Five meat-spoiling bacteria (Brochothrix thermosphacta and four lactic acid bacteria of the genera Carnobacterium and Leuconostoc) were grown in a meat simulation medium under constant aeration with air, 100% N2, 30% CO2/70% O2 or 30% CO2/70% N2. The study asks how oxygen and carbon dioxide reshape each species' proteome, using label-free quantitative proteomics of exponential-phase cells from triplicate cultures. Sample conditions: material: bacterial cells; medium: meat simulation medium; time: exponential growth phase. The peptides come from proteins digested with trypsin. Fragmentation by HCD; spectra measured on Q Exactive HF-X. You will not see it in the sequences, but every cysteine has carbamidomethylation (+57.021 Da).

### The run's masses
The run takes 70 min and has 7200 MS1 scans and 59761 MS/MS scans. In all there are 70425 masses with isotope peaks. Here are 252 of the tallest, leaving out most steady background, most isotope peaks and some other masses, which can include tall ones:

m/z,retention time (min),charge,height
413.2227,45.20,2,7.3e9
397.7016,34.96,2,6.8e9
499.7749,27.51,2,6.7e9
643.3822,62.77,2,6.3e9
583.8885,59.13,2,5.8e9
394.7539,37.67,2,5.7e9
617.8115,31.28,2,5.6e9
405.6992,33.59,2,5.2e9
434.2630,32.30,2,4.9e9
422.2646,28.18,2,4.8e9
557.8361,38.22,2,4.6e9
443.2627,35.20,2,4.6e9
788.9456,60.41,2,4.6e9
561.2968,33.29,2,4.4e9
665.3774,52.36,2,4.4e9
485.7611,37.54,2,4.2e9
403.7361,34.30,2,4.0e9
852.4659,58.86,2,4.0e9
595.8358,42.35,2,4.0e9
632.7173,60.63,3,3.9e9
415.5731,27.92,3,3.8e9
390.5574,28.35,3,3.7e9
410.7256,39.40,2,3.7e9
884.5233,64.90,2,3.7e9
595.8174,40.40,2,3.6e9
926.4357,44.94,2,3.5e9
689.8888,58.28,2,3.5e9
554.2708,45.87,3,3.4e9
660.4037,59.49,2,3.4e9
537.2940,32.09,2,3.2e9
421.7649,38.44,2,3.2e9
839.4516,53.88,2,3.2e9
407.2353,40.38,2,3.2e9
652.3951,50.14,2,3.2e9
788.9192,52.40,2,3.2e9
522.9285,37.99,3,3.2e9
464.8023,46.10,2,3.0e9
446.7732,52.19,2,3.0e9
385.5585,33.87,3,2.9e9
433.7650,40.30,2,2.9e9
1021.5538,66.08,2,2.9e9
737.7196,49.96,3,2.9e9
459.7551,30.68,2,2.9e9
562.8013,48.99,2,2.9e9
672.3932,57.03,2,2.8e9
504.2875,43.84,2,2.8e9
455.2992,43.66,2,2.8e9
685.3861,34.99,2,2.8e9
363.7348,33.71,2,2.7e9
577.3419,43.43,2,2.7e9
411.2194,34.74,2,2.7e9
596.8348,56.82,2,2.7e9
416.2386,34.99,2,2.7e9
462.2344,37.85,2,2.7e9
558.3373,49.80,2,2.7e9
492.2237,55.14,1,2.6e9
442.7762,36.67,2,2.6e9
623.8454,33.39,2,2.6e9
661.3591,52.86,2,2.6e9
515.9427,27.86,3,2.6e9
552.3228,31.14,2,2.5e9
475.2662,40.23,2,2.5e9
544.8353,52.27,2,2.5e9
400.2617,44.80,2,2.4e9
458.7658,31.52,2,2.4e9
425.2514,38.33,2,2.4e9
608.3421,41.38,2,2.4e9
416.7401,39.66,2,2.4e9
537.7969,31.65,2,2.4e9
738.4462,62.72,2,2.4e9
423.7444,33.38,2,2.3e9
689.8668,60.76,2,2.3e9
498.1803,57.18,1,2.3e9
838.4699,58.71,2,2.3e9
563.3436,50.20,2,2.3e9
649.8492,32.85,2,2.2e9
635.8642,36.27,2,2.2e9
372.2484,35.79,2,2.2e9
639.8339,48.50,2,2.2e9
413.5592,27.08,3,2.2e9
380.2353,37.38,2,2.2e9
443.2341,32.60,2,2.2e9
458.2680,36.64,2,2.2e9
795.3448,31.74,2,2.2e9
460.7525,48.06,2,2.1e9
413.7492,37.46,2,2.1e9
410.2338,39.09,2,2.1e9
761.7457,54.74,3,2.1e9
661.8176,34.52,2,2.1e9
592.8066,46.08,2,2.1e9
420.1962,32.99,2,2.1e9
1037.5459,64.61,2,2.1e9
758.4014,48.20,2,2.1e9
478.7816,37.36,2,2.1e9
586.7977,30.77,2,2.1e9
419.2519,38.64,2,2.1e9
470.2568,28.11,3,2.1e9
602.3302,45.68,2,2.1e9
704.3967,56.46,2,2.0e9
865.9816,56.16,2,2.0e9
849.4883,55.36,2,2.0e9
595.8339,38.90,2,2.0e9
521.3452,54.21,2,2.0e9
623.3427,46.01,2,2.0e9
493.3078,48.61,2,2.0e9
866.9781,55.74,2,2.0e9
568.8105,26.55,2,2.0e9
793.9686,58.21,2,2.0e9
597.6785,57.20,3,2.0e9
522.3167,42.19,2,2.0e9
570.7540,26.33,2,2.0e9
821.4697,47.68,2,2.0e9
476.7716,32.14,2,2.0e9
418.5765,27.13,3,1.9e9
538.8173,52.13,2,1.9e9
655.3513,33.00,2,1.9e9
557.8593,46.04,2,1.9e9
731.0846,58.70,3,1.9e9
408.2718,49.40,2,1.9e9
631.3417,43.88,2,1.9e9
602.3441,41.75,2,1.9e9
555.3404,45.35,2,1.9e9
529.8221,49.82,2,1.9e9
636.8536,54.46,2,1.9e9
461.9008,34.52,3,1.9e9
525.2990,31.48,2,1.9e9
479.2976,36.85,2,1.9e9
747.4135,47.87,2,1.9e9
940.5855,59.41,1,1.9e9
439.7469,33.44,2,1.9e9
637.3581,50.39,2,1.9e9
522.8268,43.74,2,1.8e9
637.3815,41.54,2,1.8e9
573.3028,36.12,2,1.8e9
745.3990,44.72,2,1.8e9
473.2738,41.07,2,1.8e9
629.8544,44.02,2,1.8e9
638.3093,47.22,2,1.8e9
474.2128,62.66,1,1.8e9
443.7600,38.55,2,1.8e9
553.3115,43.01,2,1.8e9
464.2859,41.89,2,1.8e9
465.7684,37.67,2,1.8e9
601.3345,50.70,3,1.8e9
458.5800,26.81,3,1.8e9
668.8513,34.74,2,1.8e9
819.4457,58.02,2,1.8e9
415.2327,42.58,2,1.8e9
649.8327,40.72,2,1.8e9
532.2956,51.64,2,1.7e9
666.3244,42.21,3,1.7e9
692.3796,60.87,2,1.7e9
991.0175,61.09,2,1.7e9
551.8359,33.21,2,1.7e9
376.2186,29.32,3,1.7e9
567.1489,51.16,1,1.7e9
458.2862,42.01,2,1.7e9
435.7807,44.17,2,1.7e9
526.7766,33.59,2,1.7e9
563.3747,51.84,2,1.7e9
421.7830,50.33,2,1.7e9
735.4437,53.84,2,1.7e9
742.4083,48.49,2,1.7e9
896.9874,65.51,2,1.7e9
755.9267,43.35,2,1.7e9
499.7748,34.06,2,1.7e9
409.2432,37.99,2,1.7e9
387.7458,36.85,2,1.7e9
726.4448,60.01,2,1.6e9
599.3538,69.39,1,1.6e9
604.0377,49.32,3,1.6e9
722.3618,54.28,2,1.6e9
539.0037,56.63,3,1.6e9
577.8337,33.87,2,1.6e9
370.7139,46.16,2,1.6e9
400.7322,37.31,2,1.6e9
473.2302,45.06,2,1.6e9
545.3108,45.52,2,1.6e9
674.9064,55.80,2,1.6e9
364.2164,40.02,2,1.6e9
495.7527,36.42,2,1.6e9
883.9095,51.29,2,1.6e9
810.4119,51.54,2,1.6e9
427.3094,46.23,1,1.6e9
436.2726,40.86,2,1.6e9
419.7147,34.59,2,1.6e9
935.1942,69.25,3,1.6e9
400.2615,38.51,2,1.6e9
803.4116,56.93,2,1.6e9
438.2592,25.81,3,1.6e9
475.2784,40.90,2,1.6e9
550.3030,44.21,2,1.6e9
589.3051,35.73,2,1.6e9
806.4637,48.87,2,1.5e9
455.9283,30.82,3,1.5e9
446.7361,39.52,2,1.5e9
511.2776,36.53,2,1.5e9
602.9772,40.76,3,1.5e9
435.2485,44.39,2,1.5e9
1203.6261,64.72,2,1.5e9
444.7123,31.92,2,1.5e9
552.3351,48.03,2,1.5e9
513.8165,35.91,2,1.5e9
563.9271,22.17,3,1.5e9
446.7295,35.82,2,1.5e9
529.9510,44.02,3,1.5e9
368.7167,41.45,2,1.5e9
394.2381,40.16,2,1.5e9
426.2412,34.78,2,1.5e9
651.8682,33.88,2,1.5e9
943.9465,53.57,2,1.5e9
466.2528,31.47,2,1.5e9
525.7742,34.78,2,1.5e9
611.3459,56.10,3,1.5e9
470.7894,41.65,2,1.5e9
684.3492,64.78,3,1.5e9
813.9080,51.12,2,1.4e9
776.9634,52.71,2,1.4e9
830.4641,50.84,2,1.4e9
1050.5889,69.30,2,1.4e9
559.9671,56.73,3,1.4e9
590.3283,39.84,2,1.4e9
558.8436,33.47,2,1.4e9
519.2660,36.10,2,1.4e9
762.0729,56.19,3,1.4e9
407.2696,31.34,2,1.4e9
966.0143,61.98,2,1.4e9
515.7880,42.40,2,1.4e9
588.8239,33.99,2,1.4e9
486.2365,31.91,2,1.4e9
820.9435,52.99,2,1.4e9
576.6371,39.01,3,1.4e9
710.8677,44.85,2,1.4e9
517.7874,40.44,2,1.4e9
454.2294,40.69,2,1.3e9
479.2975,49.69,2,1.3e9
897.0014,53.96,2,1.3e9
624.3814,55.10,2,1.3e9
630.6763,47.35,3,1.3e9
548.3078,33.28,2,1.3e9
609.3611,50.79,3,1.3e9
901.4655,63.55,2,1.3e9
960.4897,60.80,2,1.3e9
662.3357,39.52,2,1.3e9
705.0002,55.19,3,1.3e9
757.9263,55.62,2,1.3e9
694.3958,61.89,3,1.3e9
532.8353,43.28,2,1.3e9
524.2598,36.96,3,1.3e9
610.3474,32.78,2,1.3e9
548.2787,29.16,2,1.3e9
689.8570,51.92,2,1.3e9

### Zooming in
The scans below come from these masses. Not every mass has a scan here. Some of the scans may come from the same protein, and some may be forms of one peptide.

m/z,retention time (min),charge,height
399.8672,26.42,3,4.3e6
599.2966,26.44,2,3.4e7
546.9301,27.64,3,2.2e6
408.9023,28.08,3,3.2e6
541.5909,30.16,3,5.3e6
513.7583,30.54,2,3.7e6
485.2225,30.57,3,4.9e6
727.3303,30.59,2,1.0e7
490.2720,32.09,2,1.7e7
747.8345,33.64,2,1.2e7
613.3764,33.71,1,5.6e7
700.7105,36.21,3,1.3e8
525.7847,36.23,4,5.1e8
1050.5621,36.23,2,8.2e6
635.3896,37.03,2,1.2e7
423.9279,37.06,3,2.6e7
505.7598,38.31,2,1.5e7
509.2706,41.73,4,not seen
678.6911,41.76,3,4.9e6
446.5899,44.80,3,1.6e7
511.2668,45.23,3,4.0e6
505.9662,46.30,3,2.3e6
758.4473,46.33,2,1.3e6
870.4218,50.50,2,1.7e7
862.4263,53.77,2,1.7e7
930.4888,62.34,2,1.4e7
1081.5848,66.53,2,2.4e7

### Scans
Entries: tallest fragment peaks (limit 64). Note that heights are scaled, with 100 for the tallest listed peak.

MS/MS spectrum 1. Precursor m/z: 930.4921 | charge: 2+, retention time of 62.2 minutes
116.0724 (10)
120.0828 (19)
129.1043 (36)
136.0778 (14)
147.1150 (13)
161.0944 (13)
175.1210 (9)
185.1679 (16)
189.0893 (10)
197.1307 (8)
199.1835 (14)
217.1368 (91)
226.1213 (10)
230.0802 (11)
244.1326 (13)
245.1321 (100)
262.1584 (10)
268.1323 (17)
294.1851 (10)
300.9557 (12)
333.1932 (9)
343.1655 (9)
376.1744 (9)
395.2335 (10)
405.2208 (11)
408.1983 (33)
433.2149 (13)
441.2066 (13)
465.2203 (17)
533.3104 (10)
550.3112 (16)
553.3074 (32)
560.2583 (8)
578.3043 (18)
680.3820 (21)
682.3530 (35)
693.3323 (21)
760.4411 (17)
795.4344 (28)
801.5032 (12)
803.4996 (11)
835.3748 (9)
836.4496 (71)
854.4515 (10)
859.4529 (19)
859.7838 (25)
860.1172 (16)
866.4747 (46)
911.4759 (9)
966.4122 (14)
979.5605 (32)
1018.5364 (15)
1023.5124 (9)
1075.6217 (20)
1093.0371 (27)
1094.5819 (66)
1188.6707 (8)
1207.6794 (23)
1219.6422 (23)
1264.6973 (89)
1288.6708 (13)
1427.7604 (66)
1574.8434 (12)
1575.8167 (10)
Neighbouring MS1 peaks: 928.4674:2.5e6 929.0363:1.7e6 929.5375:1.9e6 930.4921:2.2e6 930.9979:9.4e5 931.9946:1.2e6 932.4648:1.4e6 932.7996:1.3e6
Possible peptides:
1. STPFYGLDLAIEGTTFK - very strong
Fragment assignments: 147.1150 y1, 294.1851 y2, 395.2335 y3, 553.3074 y5, 682.3530 y6, 795.4344 y7, 866.4747 y8, 979.5605 y9, 1094.5819 y10, 1207.6794 y11, 1264.6973 y12, 1427.7604 y13, 1574.8434 y14, 836.4496 y15 2+, 189.0893 b2, 433.2149 b4, 129.1043 y1-H2O, 268.1323 b3-H2O, 161.0944 a2, 405.2208 a4, 217.1368 int(PF-CO), 245.1321 int(PF), 408.1983 int(PFY), 465.2203 int(PFYG), 578.3043 int(PFYGL), 693.3323 int(PFYGLD), 120.0828 immonium F, 136.0778 immonium Y

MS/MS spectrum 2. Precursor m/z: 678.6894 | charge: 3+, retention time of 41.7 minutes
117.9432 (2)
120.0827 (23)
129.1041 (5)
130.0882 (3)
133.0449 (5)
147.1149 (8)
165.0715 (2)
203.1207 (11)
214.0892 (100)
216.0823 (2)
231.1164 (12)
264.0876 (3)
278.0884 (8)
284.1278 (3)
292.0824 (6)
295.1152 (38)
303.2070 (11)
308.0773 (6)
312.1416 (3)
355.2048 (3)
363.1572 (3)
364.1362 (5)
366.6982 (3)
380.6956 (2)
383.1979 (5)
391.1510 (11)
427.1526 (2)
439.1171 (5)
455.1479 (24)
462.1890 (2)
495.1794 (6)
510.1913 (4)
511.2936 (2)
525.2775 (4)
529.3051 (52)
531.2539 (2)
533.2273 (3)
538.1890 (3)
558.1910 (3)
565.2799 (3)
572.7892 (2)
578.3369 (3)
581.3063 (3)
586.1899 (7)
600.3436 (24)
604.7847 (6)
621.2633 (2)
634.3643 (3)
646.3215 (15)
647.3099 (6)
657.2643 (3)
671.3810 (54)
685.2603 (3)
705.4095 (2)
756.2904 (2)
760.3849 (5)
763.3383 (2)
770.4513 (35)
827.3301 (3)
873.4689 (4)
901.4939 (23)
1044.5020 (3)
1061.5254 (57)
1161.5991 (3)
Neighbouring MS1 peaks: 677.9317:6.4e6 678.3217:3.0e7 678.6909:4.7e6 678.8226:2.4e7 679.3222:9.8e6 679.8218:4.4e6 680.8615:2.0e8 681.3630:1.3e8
Possible peptides:
1. VSDHHAIIPTEEAPNYLK - weak
Fragment assignments: 147.1149 y1, 634.3643 y5, 705.4095 y6, 1161.5991 y10, 581.3063 y10 2+, 760.3849 b7, 380.6956 b7 2+, 873.4689 b8, 129.1041 y1-H2O, 130.0882 y1-NH3, 572.7892 y10-NH3 2+, 284.1278 b3-H2O
Further peaks fit a co-eluting peptide: FM(+15.99)CMVAAPEGVK/2 at m/z 678.32, with 295.1152 b2, 303.2070 y3, 455.1479 b3, 529.3051 y5, 586.1899 b4, 600.3436 y6, 671.3810 y7, 685.2603 b5, 770.4513 y8, 901.4939 y9, 1061.5254 y10

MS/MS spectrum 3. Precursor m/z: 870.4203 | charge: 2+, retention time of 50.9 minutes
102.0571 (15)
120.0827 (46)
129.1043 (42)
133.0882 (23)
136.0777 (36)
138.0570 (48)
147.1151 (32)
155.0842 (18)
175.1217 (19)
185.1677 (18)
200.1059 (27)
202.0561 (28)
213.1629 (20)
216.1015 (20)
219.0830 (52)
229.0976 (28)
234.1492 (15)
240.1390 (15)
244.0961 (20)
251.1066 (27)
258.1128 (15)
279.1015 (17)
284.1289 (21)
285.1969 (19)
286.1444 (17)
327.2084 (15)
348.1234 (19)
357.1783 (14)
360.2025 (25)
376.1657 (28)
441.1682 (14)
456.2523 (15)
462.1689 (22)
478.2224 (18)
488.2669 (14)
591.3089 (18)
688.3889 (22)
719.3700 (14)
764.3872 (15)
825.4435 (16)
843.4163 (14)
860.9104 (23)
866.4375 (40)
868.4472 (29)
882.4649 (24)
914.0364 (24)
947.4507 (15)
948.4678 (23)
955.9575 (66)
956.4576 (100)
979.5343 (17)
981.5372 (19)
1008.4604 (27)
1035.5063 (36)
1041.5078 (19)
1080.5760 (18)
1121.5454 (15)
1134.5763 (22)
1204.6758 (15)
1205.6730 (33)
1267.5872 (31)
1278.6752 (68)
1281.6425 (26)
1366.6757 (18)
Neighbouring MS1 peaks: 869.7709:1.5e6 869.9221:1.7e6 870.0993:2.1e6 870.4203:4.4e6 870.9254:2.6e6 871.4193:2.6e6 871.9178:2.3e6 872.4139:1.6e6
Possible peptides:
1. AM(+15.99)ENPTTIFQIEDSK - strong
Fragment assignments: 147.1151 y1, 234.1492 y2, 478.2224 y4, 591.3089 y5, 719.3700 y6, 866.4375 y7, 979.5343 y8, 1080.5760 y9, 1278.6752 y11, 219.0830 b2, 348.1234 b3, 462.1689 b4, 129.1043 y1-H2O, 155.0842 b2-CH4SO, 284.1289 b3-CH4SO, 102.0571 immonium E, 120.0827 immonium F

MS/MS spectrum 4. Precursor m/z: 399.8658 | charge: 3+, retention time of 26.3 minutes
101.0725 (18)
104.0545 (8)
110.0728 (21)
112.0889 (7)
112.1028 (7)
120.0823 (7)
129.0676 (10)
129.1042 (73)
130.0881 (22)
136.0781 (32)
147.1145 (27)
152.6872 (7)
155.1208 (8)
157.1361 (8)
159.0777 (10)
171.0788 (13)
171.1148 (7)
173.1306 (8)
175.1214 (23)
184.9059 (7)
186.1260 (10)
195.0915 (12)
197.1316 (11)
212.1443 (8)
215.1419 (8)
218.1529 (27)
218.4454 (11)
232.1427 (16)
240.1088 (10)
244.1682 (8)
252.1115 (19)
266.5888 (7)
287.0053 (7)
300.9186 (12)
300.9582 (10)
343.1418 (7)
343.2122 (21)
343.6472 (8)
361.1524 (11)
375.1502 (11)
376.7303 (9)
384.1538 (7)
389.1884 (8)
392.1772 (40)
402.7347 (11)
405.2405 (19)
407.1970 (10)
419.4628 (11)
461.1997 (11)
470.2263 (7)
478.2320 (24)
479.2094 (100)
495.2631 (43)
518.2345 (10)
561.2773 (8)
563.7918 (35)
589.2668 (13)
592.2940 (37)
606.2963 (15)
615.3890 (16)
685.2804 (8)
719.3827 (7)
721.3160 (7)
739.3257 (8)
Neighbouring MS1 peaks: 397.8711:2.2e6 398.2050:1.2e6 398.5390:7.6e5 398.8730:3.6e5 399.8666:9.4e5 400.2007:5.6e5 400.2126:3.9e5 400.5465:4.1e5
Possible peptides:
1. KYDAQLSCGR - very strong
Fragment assignments: 175.1214 y1, 232.1427 y2, 392.1772 y3, 479.2094 y4, 240.1088 y4 2+, 592.2940 y5, 407.1970 b3, 478.2320 b4, 606.2963 b5, 719.3827 b6, 375.1502 y3-NH3, 461.1997 y4-H2O, 389.1884 b3-H2O, 589.2668 b5-NH3, 101.0725 immonium Q, 112.0889 immonium R-NH3, 136.0781 immonium Y

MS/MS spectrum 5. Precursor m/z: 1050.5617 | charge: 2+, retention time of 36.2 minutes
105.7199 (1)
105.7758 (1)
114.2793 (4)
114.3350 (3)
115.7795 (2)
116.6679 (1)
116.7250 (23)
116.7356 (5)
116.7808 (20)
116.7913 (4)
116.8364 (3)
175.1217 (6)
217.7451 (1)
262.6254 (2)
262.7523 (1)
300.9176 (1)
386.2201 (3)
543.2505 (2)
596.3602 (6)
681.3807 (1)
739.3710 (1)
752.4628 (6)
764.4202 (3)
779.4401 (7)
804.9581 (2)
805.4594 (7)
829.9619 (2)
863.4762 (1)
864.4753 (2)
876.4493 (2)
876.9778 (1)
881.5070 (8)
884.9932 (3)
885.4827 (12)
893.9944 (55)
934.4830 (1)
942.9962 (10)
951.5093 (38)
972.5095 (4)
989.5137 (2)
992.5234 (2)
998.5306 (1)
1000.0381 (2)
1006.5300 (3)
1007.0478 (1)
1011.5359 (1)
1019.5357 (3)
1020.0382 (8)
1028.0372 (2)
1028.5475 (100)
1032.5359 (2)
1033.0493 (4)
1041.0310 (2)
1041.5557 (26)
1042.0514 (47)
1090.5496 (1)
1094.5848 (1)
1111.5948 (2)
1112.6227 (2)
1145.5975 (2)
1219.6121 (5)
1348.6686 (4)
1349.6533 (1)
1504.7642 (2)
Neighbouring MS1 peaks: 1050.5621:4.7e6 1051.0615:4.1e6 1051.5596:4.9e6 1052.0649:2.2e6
Possible peptides:
1. TPDQTPVHITEERPLPNR - very strong
Fragment assignments: 175.1217 y1, 386.2201 y3, 596.3602 y5, 752.4628 y6, 881.5070 y7, 1111.5948 y9, 681.3807 y11 2+, 779.4401 y13 2+, 829.9619 y14 2+, 893.9944 y15 2+, 951.5093 y16 2+, 1000.0381 y17 2+, 543.2505 b5, 739.3710 b7, 989.5137 b9, 1219.6121 b11, 1348.6686 b12, 1504.7642 b13, 864.4753 y7-NH3, 1094.5848 y9-NH3, 884.9932 y15-H2O 2+, 885.4827 y15-NH3 2+, 942.9962 y16-NH3 2+, 1041.5557 parent-H2O 2+, 1042.0514 parent-NH3 2+

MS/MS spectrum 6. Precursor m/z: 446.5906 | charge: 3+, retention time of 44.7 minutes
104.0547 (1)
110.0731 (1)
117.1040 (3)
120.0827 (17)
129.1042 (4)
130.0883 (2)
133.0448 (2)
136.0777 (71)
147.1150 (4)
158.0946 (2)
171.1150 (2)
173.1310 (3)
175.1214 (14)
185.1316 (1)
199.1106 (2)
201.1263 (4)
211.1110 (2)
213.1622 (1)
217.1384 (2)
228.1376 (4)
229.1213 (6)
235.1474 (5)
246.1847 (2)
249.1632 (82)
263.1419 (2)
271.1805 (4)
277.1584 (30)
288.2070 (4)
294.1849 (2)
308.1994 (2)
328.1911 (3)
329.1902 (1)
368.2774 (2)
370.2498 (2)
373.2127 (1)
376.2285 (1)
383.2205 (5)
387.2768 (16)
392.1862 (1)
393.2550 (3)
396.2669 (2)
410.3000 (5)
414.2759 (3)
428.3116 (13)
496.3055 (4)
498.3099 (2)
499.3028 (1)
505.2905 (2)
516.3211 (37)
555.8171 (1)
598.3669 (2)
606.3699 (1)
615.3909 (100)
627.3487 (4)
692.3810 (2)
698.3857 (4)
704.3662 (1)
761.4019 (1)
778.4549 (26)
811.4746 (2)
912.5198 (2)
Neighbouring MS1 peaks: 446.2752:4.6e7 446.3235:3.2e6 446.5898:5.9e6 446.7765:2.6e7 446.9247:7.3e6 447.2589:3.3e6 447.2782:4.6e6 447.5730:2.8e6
Possible peptides:
1. VQTPTLAMIAHR - strong
Fragment assignments: 175.1214 y1, 383.2205 y3, 496.3055 y4, 627.3487 y5, 698.3857 y6, 811.4746 y7, 912.5198 y8, 505.2905 y9 2+, 555.8171 y10 2+, 228.1376 b2, 329.1902 b3, 158.0946 y1-NH3, 211.1110 b2-NH3, 104.0547 immonium M, 110.0731 immonium H
Further peaks fit a co-eluting peptide: LYVEVIR/2 at m/z 446.28, with 277.1584 b2, 288.2070 y2, 376.2285 b3, 387.2768 y3, 516.3211 y4, 615.3909 y5, 778.4549 y6

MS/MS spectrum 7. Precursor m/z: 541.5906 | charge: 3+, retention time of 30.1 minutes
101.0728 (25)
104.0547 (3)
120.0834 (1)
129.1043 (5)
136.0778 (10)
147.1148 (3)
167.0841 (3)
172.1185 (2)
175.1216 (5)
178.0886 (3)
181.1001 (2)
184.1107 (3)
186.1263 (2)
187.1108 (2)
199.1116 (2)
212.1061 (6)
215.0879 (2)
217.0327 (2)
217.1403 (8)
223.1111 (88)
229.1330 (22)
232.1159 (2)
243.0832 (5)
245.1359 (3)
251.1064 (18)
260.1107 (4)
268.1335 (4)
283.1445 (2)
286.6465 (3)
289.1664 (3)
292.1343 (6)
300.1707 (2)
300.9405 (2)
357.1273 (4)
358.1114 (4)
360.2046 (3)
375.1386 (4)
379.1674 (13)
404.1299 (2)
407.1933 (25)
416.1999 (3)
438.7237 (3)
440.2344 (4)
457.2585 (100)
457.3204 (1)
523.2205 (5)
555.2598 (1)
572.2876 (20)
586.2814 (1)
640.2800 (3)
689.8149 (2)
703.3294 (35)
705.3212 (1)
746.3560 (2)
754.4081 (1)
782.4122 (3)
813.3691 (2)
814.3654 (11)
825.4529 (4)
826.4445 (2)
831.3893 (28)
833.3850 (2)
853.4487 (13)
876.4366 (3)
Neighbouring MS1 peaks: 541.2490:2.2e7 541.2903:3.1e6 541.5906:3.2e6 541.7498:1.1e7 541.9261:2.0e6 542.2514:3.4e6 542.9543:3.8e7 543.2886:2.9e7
Possible peptides:
1. MLVCQDPECNTKK - strong
Fragment assignments: 147.1148 y1, 876.4366 y7, 438.7237 y7 2+, 640.2800 y10 2+, 689.8149 y11 2+, 746.3560 y12 2+, 245.1359 b2, 129.1043 y1-H2O, 217.1403 a2, 101.0728 immonium Q, 104.0547 immonium M
Further peaks fit a co-eluting peptide: SYQMDPANR/2 at m/z 541.25, with 175.1216 y1, 251.1064 b2, 289.1664 y2, 360.2046 y3, 379.1674 b3, 457.2585 y4, 572.2876 y5, 703.3294 y6, 831.3893 y7

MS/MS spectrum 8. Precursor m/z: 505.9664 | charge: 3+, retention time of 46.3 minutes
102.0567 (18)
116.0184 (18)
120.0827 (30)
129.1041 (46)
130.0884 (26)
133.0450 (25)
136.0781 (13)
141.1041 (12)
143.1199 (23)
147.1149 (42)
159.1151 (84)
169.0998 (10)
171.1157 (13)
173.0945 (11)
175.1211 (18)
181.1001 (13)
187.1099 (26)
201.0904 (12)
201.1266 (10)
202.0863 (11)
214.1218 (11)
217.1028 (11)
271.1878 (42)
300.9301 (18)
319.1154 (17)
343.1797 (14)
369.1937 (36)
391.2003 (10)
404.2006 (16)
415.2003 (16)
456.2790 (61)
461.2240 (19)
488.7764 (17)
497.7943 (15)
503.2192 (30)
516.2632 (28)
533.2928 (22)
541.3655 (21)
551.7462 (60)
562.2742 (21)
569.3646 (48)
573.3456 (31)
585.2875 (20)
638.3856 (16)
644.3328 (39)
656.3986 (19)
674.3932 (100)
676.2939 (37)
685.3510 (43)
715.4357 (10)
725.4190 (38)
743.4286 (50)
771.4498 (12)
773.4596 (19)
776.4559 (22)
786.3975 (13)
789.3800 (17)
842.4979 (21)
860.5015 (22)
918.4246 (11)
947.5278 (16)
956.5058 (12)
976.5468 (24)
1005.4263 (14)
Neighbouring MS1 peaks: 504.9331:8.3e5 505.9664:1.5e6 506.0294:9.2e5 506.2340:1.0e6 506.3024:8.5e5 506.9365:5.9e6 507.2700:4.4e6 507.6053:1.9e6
Possible peptides:
1. RLWISSVTNQAIK - very strong
Fragment assignments: 147.1149 y1, 573.3456 y5, 674.3932 y6, 773.4596 y7, 860.5015 y8, 947.5278 y9, 456.2790 b3, 569.3646 b4, 656.3986 b5, 743.4286 b6, 842.4979 b7, 129.1041 y1-H2O, 130.0884 y1-NH3, 638.3856 b5-H2O, 725.4190 b6-H2O, 541.3655 a4, 715.4357 a6, 415.2003 int(TNQA)

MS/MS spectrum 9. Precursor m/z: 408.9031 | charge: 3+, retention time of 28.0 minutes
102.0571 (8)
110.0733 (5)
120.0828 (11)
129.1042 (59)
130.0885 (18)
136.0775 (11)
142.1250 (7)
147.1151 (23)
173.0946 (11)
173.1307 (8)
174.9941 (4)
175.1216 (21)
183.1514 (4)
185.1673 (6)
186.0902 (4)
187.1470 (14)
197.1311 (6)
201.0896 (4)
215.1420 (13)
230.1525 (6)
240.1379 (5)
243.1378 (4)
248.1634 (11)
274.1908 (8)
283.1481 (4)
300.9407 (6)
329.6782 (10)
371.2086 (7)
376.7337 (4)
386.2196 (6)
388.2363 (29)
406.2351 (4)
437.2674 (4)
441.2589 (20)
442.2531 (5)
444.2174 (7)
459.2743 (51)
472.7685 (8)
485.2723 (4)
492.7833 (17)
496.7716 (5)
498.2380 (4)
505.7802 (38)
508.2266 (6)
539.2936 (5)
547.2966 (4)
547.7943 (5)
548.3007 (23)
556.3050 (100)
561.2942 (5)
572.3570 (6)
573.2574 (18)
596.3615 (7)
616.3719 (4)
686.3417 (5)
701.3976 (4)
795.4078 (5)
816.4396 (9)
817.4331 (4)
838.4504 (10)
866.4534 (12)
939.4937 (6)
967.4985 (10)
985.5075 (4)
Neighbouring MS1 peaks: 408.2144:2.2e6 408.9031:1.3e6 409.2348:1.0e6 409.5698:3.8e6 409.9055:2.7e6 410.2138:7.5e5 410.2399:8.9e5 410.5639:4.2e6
Compared with scan 5, the neutral mass is about 875.42 Da lighter. The peaks in common include scan 5's y1, y3 and y5.
Possible peptides:
1. ITEERPLPNR - very strong
Fragment assignments: 175.1216 y1, 386.2196 y3, 596.3615 y5, 376.7337 y6 2+, 441.2589 y7 2+, 505.7802 y8 2+, 556.3050 y9 2+, 371.2086 y9 3+, 215.1420 b2, 496.7716 y8-H2O 2+, 547.2966 y9-H2O 2+, 547.7943 y9-NH3 2+, 197.1311 b2-H2O, 187.1470 a2, 102.0571 immonium E

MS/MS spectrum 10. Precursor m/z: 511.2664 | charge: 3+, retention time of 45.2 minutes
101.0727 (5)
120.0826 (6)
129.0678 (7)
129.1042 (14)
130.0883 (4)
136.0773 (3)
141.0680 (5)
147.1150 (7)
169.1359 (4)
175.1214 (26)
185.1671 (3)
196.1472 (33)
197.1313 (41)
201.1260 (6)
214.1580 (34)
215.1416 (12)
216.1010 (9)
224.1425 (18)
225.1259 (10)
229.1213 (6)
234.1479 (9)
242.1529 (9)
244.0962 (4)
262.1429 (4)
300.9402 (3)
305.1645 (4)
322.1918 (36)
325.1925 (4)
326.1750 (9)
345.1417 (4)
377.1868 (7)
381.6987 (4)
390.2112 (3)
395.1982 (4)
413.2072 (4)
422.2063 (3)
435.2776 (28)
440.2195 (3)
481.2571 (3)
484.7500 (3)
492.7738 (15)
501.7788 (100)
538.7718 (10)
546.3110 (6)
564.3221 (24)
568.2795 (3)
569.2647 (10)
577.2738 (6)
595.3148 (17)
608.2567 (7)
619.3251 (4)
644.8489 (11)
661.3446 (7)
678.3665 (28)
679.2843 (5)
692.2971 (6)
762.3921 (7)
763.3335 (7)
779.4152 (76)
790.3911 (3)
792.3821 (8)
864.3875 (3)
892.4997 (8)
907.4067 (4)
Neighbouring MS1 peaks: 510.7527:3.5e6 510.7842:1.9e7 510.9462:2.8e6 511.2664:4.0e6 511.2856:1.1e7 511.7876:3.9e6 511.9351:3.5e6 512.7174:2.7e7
Possible peptides:
1. LKTPDLTADWEDK - strong
Fragment assignments: 147.1150 y1, 262.1429 y2, 577.2738 y4, 692.2971 y5, 763.3335 y6, 864.3875 y7, 129.1042 y1-H2O, 130.0883 y1-NH3
Further peaks fit a co-eluting peptide: QLTNELFR/2 at m/z 510.79, with 175.1214 y1, 242.1529 b2, 322.1918 y2, 435.2776 y3, 564.3221 y4, 678.3665 y5, 779.4152 y6, 892.4997 y7

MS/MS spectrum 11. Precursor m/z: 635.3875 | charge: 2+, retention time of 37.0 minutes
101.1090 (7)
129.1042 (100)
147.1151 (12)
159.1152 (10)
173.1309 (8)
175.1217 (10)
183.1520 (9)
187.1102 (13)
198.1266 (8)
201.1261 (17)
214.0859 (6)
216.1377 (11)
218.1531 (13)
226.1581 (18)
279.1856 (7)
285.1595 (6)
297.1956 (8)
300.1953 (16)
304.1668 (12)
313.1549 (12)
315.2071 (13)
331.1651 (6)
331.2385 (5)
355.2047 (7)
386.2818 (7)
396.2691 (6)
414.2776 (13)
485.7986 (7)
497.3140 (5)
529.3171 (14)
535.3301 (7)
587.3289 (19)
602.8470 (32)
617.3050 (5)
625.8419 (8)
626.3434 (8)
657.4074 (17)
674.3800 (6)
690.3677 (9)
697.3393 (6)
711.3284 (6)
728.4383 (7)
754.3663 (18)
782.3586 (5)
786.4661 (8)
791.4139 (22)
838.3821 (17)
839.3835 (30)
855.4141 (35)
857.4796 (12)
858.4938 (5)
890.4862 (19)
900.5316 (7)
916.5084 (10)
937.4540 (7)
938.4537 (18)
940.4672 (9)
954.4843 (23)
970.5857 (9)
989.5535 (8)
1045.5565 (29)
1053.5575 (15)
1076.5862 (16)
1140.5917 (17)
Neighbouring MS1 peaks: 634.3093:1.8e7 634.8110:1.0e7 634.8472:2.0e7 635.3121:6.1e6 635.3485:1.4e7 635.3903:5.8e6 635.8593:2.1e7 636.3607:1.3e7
Possible peptides:
1. SLVLAEKPSVAR - strong
Fragment assignments: 175.1217 y1, 529.3171 y5, 657.4074 y6, 786.4661 y7, 970.5857 y9, 485.7986 y9 2+, 535.3301 y10 2+, 201.1261 b2, 300.1953 b3, 173.1309 a2, 101.1090 immonium K
Further peaks fit a co-eluting peptide: KSVVTGVEM(+15.99)FR/2 at m/z 634.85, with 216.1377 b2, 315.2071 b3, 414.2776 b4, 697.3393 y5, 754.3663 y6, 855.4141 y7, 954.4843 y8, 1053.5575 y9, 1140.5917 y10

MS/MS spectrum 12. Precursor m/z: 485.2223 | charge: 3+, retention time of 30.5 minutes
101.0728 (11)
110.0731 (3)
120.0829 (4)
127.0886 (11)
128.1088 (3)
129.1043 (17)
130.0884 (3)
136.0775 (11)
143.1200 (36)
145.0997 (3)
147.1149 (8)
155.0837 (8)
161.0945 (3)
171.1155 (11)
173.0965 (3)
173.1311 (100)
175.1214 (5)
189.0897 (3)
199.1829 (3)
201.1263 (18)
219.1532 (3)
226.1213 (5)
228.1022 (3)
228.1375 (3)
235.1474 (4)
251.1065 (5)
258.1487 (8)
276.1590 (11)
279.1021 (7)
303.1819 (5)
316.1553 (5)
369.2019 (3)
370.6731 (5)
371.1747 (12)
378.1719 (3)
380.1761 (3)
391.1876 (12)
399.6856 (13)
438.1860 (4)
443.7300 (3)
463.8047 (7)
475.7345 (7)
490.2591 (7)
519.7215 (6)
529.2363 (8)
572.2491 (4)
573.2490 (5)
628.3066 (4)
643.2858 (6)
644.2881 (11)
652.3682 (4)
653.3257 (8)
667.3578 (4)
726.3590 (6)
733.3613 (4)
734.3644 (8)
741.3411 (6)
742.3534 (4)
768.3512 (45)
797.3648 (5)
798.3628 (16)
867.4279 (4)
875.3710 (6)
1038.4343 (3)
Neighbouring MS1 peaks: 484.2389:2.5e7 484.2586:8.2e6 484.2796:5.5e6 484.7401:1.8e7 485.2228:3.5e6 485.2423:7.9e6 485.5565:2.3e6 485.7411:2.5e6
Possible peptides:
1. GSTAVYSCVCGHR - strong
Fragment assignments: 175.1214 y1, 369.2019 y3, 529.2363 y4, 628.3066 y5, 875.3710 y7, 438.1860 y7 2+, 1038.4343 y8, 519.7215 y8 2+, 228.1022 b3-H2O, 110.0731 immonium H, 136.0775 immonium Y

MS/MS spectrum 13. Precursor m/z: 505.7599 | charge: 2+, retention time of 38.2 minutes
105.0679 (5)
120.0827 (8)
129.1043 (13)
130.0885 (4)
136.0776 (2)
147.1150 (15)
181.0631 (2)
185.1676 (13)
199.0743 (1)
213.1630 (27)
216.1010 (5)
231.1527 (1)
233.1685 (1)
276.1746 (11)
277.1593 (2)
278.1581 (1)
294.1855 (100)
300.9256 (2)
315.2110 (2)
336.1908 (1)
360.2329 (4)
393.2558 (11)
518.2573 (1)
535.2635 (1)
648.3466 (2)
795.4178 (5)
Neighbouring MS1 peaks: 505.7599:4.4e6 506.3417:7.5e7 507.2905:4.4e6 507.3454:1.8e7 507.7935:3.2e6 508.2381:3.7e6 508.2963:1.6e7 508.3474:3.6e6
Possible peptides:
1. SQFIQEMK - very strong
Fragment assignments: 147.1150 y1, 278.1581 y2, 535.2635 y4, 648.3466 y5, 795.4178 y6, 216.1010 b2, 129.1043 y1-H2O, 130.0885 y1-NH3, 199.0743 b2-NH3, 120.0827 immonium F

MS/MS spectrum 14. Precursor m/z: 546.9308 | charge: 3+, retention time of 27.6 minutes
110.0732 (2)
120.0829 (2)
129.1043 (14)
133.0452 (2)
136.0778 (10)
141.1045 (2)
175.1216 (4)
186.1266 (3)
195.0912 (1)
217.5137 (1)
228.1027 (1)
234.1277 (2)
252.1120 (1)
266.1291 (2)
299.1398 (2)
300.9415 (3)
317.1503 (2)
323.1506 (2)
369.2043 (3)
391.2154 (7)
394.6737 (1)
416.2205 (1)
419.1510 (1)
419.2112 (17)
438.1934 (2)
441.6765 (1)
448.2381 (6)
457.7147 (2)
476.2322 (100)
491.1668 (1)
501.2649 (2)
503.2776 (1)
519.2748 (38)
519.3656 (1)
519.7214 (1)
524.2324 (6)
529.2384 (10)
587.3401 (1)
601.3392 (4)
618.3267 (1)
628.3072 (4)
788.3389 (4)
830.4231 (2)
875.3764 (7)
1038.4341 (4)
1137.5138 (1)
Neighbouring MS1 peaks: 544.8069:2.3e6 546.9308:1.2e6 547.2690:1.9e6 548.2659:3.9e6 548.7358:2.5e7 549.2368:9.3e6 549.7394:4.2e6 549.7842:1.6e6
Against scan 12, this peptide measures about 185.13 Da heavier. Shared peaks include that scan's y1, y3, y4, y5, y7, y7 2+, y8 and y8 2+.
Possible peptides:
1. GKGSTAVYSCVCGHR - very strong
Fragment assignments: 175.1216 y1, 369.2043 y3, 529.2384 y4, 628.3072 y5, 788.3389 y6, 394.6737 y6 2+, 875.3764 y7, 438.1934 y7 2+, 1038.4341 y8, 519.7214 y8 2+, 1137.5138 y9, 186.1266 b2, 601.3392 b7, 317.1503 int(GSTA), 110.0732 immonium H, 133.0452 immonium C(cam), 136.0778 immonium Y

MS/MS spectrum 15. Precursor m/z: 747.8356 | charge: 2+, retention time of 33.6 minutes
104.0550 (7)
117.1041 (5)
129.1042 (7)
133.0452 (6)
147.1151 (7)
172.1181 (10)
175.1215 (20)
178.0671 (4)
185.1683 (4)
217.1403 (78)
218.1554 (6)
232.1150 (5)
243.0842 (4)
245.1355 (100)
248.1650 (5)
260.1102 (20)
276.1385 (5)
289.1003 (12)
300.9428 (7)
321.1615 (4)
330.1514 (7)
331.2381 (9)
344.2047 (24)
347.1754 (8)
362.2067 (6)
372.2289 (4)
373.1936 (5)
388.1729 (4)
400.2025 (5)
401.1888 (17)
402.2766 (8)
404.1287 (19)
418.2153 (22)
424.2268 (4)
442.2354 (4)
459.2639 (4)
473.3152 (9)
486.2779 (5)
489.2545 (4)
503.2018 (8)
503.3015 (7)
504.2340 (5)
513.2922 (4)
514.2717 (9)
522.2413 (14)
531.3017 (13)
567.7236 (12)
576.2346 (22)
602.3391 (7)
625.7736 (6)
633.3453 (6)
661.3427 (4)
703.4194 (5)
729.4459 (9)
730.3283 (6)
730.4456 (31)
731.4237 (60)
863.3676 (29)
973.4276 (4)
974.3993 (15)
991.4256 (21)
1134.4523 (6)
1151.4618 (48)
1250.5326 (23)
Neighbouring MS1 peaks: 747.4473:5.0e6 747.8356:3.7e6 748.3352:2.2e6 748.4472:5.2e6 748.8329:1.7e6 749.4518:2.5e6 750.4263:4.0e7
Against scan 7, this peptide measures about 128.09 Da lighter. The peaks in common include that scan's b2 and y1. Moved by the same mass, divided by the ion's charge: scan 7's y10 2+ to 576.2346 (y9 2+ here), y11 2+ to 625.7736 (y10 2+ here).
Possible peptides:
1. MLVCQDPECNTK - very strong
Fragment assignments: 147.1151 y1, 248.1650 y2, 362.2067 y3, 522.2413 y4, 863.3676 y7, 991.4256 y8, 1151.4618 y9, 576.2346 y9 2+, 1250.5326 y10, 625.7736 y10 2+, 245.1355 b2, 344.2047 b3, 504.2340 b4, 973.4276 b8, 129.1042 y1-H2O, 730.3283 y6-H2O, 974.3993 y8-NH3, 567.7236 y9-NH3 2+, 217.1403 a2, 232.1150 int(VC-CO), 260.1102 int(VC), 289.1003 int(CQ), 373.1936 int(LVC), 388.1729 int(VCQ), 404.1287 int(CQD), 503.2018 int(VCQD), 104.0550 immonium M, 133.0452 immonium C(cam)

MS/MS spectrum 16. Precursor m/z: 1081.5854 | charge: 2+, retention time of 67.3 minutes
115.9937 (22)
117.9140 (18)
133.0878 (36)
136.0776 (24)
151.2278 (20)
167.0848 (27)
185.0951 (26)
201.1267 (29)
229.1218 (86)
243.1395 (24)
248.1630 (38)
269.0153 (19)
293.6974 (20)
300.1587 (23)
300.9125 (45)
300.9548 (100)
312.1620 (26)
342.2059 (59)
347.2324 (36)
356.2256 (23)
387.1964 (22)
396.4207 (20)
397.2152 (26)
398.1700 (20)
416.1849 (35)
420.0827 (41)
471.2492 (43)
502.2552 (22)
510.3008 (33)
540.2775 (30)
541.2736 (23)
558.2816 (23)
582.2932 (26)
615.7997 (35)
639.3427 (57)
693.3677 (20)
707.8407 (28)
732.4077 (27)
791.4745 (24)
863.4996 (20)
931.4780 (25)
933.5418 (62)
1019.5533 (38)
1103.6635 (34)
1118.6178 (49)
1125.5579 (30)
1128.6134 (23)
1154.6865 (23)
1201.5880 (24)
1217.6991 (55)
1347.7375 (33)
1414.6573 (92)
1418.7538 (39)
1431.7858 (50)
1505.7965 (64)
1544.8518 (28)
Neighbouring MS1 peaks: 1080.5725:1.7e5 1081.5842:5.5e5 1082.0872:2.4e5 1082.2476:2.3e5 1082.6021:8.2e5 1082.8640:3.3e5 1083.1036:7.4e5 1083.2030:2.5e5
Possible peptides:
1. DLLESVSAEDAVAAM(+15.99)LALVTK - very strong
Fragment assignments: 248.1630 y2, 347.2324 y3, 791.4745 y7, 933.5418 y9, 1103.6635 y11, 1347.7375 y13, 1418.7538 y14, 1505.7965 y15, 229.1218 b2, 342.2059 b3, 471.2492 b4, 558.2816 b5, 1154.6865 y12-CH4SO, 540.2775 b5-H2O, 639.3427 b6-H2O, 201.1267 a2

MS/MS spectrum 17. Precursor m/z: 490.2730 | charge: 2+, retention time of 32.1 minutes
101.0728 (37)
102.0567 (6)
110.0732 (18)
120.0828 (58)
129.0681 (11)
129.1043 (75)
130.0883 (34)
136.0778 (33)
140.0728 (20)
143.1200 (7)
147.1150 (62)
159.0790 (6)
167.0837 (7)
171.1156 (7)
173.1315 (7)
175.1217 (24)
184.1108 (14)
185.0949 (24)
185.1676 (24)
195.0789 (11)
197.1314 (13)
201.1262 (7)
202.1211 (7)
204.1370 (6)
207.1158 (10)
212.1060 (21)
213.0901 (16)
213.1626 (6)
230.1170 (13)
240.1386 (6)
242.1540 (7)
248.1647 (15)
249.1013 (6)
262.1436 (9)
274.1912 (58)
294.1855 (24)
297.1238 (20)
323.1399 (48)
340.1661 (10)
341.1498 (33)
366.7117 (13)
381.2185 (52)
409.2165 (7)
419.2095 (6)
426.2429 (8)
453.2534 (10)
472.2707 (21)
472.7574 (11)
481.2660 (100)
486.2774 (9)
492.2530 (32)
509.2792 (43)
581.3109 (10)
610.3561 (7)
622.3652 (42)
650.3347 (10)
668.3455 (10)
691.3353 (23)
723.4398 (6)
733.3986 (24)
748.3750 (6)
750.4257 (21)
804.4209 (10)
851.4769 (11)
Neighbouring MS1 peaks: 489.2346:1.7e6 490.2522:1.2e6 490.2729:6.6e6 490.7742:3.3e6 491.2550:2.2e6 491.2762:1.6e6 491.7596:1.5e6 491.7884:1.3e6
Possible peptides:
1. QTQIQSFK - very strong
Fragment assignments: 147.1150 y1, 294.1855 y2, 381.2185 y3, 509.2792 y4, 622.3652 y5, 750.4257 y6, 851.4769 y7, 426.2429 y7 2+, 230.1170 b2, 129.1043 y1-H2O, 130.0883 y1-NH3, 492.2530 y4-NH3, 733.3986 y6-NH3, 366.7117 y6-H2O 2+, 212.1060 b2-H2O, 213.0901 b2-NH3, 340.1661 b3-H2O, 341.1498 b3-NH3, 453.2534 b4-H2O, 581.3109 b5-H2O, 668.3455 b6-H2O, 101.0728 a1, 202.1211 a2, 481.2660 parent-H2O 2+, 242.1540 int(QI), 120.0828 immonium F

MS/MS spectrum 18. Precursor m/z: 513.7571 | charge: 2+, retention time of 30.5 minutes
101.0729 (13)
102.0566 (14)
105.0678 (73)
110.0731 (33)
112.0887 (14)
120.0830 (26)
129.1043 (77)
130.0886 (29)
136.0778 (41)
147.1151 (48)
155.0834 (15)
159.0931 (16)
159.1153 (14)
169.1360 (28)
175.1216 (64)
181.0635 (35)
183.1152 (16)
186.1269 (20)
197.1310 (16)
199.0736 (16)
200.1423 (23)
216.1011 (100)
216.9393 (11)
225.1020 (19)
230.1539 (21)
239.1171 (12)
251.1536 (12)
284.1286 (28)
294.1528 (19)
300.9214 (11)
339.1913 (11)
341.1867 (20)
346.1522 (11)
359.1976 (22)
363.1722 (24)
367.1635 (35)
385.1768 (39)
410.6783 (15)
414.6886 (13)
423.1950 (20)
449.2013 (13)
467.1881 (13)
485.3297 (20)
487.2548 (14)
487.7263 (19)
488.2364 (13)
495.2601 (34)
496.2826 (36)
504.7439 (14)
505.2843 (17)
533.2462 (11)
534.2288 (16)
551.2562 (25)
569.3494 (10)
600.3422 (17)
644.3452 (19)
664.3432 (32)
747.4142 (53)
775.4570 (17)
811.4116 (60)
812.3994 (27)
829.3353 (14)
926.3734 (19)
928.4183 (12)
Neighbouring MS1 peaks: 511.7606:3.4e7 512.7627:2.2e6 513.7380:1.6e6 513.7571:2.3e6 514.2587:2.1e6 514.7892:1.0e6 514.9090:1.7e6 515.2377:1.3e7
Relative to scan 13, this peptide measures about 15.99 Da heavier. The peaks in common include that scan's b2 and y1. Shifted by that mass: scan 13's y2 to 294.1528, y4 to 551.2562, y5 to 664.3432, y6 to 811.4116.
Possible peptides:
1. SQFIQEM(+15.99)K - very strong
Fragment assignments: 147.1151 y1, 294.1528 y2, 423.1950 y3, 551.2562 y4, 664.3432 y5, 811.4116 y6, 216.1011 b2, 363.1722 b3, 129.1043 y1-H2O, 130.0886 y1-NH3, 230.1539 y2-CH4SO, 359.1976 y3-CH4SO, 487.2548 y4-CH4SO, 533.2462 y4-H2O, 534.2288 y4-NH3, 600.3422 y5-CH4SO, 747.4142 y6-CH4SO, 199.0736 b2-NH3, 101.0729 immonium Q, 102.0566 immonium E, 120.0830 immonium F

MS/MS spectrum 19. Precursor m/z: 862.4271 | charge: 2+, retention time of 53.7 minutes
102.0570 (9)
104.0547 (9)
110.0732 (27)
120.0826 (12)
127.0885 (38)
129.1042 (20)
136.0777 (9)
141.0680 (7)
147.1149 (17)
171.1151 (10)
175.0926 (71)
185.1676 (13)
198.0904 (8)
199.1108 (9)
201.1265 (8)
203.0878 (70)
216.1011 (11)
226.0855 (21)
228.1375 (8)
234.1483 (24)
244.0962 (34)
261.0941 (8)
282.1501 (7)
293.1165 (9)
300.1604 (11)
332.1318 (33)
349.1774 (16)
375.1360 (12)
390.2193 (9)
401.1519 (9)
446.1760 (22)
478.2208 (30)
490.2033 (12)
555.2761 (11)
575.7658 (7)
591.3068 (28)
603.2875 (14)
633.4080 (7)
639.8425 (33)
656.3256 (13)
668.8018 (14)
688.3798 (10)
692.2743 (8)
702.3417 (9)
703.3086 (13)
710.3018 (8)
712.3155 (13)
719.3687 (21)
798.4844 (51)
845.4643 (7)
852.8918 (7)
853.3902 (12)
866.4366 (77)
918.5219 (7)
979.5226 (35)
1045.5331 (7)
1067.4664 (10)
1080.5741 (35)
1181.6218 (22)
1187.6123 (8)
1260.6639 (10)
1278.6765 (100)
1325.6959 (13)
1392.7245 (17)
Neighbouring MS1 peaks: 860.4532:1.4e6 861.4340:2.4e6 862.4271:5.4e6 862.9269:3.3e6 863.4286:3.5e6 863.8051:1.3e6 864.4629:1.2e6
Compared with scan 3, the neutral mass is about 15.99 Da lighter. The peaks in common include that scan's y2, y4, y5, y6, y7, y8, y9 and y11. Moved by the same mass: scan 3's b3 to 332.1318, b4 to 446.1760.
Possible peptides:
1. AMENPTTIFQIEDSK - very strong
Fragment assignments: 147.1149 y1, 234.1483 y2, 349.1774 y3, 478.2208 y4, 591.3068 y5, 719.3687 y6, 866.4366 y7, 979.5226 y8, 1080.5741 y9, 1181.6218 y10, 1278.6765 y11, 639.8425 y11 2+, 1392.7245 y12, 203.0878 b2, 332.1318 b3, 446.1760 b4, 129.1042 y1-H2O, 702.3417 y6-NH3, 1260.6639 y11-H2O, 175.0926 a2, 171.1151 int(PT-CO), 199.1108 int(PT), 216.1011 int(EN-CO), 226.0855 int(EN-H2O), 244.0962 int(EN), 261.0941 int(ME), 282.1501 int(PTT-H2O), 300.1604 int(PTT), 375.1360 int(MEN), 688.3798 int(PTTIFQ), 102.0570 immonium E, 104.0547 immonium M, 120.0826 immonium F

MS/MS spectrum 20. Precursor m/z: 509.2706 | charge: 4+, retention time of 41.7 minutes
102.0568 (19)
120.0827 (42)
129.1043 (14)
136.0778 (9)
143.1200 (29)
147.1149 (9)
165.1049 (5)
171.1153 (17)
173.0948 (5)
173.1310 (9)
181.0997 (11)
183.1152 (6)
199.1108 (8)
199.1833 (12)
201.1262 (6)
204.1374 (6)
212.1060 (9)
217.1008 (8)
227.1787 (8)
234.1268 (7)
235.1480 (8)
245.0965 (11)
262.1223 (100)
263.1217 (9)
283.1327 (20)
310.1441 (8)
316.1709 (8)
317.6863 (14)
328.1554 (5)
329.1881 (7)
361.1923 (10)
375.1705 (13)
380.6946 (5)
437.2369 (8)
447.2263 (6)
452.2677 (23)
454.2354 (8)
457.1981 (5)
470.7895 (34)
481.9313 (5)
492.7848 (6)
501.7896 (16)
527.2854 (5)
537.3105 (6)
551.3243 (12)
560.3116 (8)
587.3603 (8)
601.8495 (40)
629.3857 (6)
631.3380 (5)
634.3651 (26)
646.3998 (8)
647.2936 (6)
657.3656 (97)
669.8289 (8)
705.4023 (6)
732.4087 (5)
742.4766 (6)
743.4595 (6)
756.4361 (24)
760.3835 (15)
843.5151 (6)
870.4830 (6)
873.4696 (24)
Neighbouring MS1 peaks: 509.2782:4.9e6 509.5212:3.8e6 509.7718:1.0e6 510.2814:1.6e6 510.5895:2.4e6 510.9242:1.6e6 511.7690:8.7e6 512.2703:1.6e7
Possible peptides:
1. VSDHHAIIPTEEAPNYLK - strong
Fragment assignments: 147.1149 y1, 537.3105 y4, 634.3651 y5, 317.6863 y5 2+, 705.4023 y6, 647.2936 b6, 760.3835 b7, 380.6946 b7 2+, 873.4696 b8, 437.2369 b8 2+, 129.1043 y1-H2O, 527.2854 b10-H2O 2+, 102.0568 immonium E, 136.0778 immonium Y

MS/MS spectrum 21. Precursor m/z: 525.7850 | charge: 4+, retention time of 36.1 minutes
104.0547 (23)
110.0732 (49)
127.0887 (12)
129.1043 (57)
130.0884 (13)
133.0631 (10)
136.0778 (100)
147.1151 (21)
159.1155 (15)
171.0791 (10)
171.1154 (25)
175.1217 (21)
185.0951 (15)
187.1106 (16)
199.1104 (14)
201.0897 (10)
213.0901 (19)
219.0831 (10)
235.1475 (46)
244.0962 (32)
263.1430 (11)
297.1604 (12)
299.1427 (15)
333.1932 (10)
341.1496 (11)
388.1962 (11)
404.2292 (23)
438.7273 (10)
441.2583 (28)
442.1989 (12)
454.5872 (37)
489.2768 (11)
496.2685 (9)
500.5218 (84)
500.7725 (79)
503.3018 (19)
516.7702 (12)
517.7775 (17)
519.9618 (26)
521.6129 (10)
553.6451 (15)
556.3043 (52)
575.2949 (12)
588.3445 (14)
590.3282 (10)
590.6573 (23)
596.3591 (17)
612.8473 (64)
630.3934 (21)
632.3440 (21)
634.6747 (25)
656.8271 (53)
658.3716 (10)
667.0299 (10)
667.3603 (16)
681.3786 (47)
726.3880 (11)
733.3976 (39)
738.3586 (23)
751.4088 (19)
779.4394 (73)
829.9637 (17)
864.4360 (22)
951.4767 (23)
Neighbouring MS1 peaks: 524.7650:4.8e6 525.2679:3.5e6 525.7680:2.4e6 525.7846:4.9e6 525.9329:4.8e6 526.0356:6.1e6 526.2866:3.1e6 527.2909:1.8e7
The same neutral mass as scan 5, in a different charge state and at about the same time. Recurring here: that scan's y1, y5, y11 2+, y13 2+ and y14 2+.
Possible peptides:
1. TPDQTPVHITEERPLPNR - very strong
Fragment assignments: 175.1217 y1, 596.3591 y5, 441.2583 y7 2+, 556.3043 y9 2+, 612.8473 y10 2+, 681.3786 y11 2+, 454.5872 y11 3+, 779.4394 y13 2+, 519.9618 y13 3+, 829.9637 y14 2+, 553.6451 y14 3+, 634.6747 y16 3+, 667.0299 y17 3+, 500.5218 y17 4+, 199.1104 b2, 442.1989 b4, 171.1154 a2, 341.1496 int(PDQ), 110.0732 immonium H, 500.7725 y17 4+ isotope, 667.3603 y17 3+ isotope

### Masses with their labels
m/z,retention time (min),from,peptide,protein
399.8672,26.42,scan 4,KYDAQLSCGR,topB
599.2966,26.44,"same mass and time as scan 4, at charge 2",KYDAQLSCGR,topB
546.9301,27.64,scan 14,GKGSTAVYSCVCGHR,topB
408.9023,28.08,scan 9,ITEERPLPNR,cshA
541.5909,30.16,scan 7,MLVCQDPECNTKK,topB
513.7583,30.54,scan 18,SQFIQEM(+15.99)K,topB
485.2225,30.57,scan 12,GSTAVYSCVCGHR,topB
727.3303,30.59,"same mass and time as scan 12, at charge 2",GSTAVYSCVCGHR,topB
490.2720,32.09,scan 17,QTQIQSFK,topB
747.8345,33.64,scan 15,MLVCQDPECNTK,topB
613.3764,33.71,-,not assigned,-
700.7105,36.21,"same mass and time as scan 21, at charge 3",TPDQTPVHITEERPLPNR,cshA
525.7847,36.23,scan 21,TPDQTPVHITEERPLPNR,cshA
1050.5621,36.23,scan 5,TPDQTPVHITEERPLPNR,cshA
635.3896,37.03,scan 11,SLVLAEKPSVAR,topB
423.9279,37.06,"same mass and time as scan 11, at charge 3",SLVLAEKPSVAR,topB
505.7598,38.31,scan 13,SQFIQEMK,topB
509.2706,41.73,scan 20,VSDHHAIIPTEEAPNYLK,topB
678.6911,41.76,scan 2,VSDHHAIIPTEEAPNYLK (uncertain),"topB, if the peptide is right"
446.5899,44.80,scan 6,VQTPTLAMIAHR,topB
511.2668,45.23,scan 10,LKTPDLTADWEDK,topB
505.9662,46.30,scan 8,RLWISSVTNQAIK,topB
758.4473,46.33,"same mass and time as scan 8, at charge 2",RLWISSVTNQAIK,topB
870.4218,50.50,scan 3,AM(+15.99)ENPTTIFQIEDSK,topB
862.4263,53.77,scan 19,AMENPTTIFQIEDSK,topB
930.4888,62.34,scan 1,STPFYGLDLAIEGTTFK,topB
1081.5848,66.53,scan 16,DLLESVSAEDAVAAM(+15.99)LALVTK,cshA

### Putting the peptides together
- Scans 1, 3, 4, 6, 7, 8, 10, 11, 12, 13, 14, 15, 17, 18, 19 and 20: 14 peptides of DNA topoisomerase 3 (topB, A0A1D2K9H7). These scans cover residues 3-14, 129-141, 181-227, 361-378, 477-491, 545-557, 569-576, 620-632 and 653-667 of its 721 residues. Scan 2 may belong here too.
- Scans 5, 9, 16 and 21: 3 peptides of DEAD-box ATP-dependent RNA helicase CshA (cshA, A0A2X0QDV6). These scans cover residues 404-442 of its 516 residues.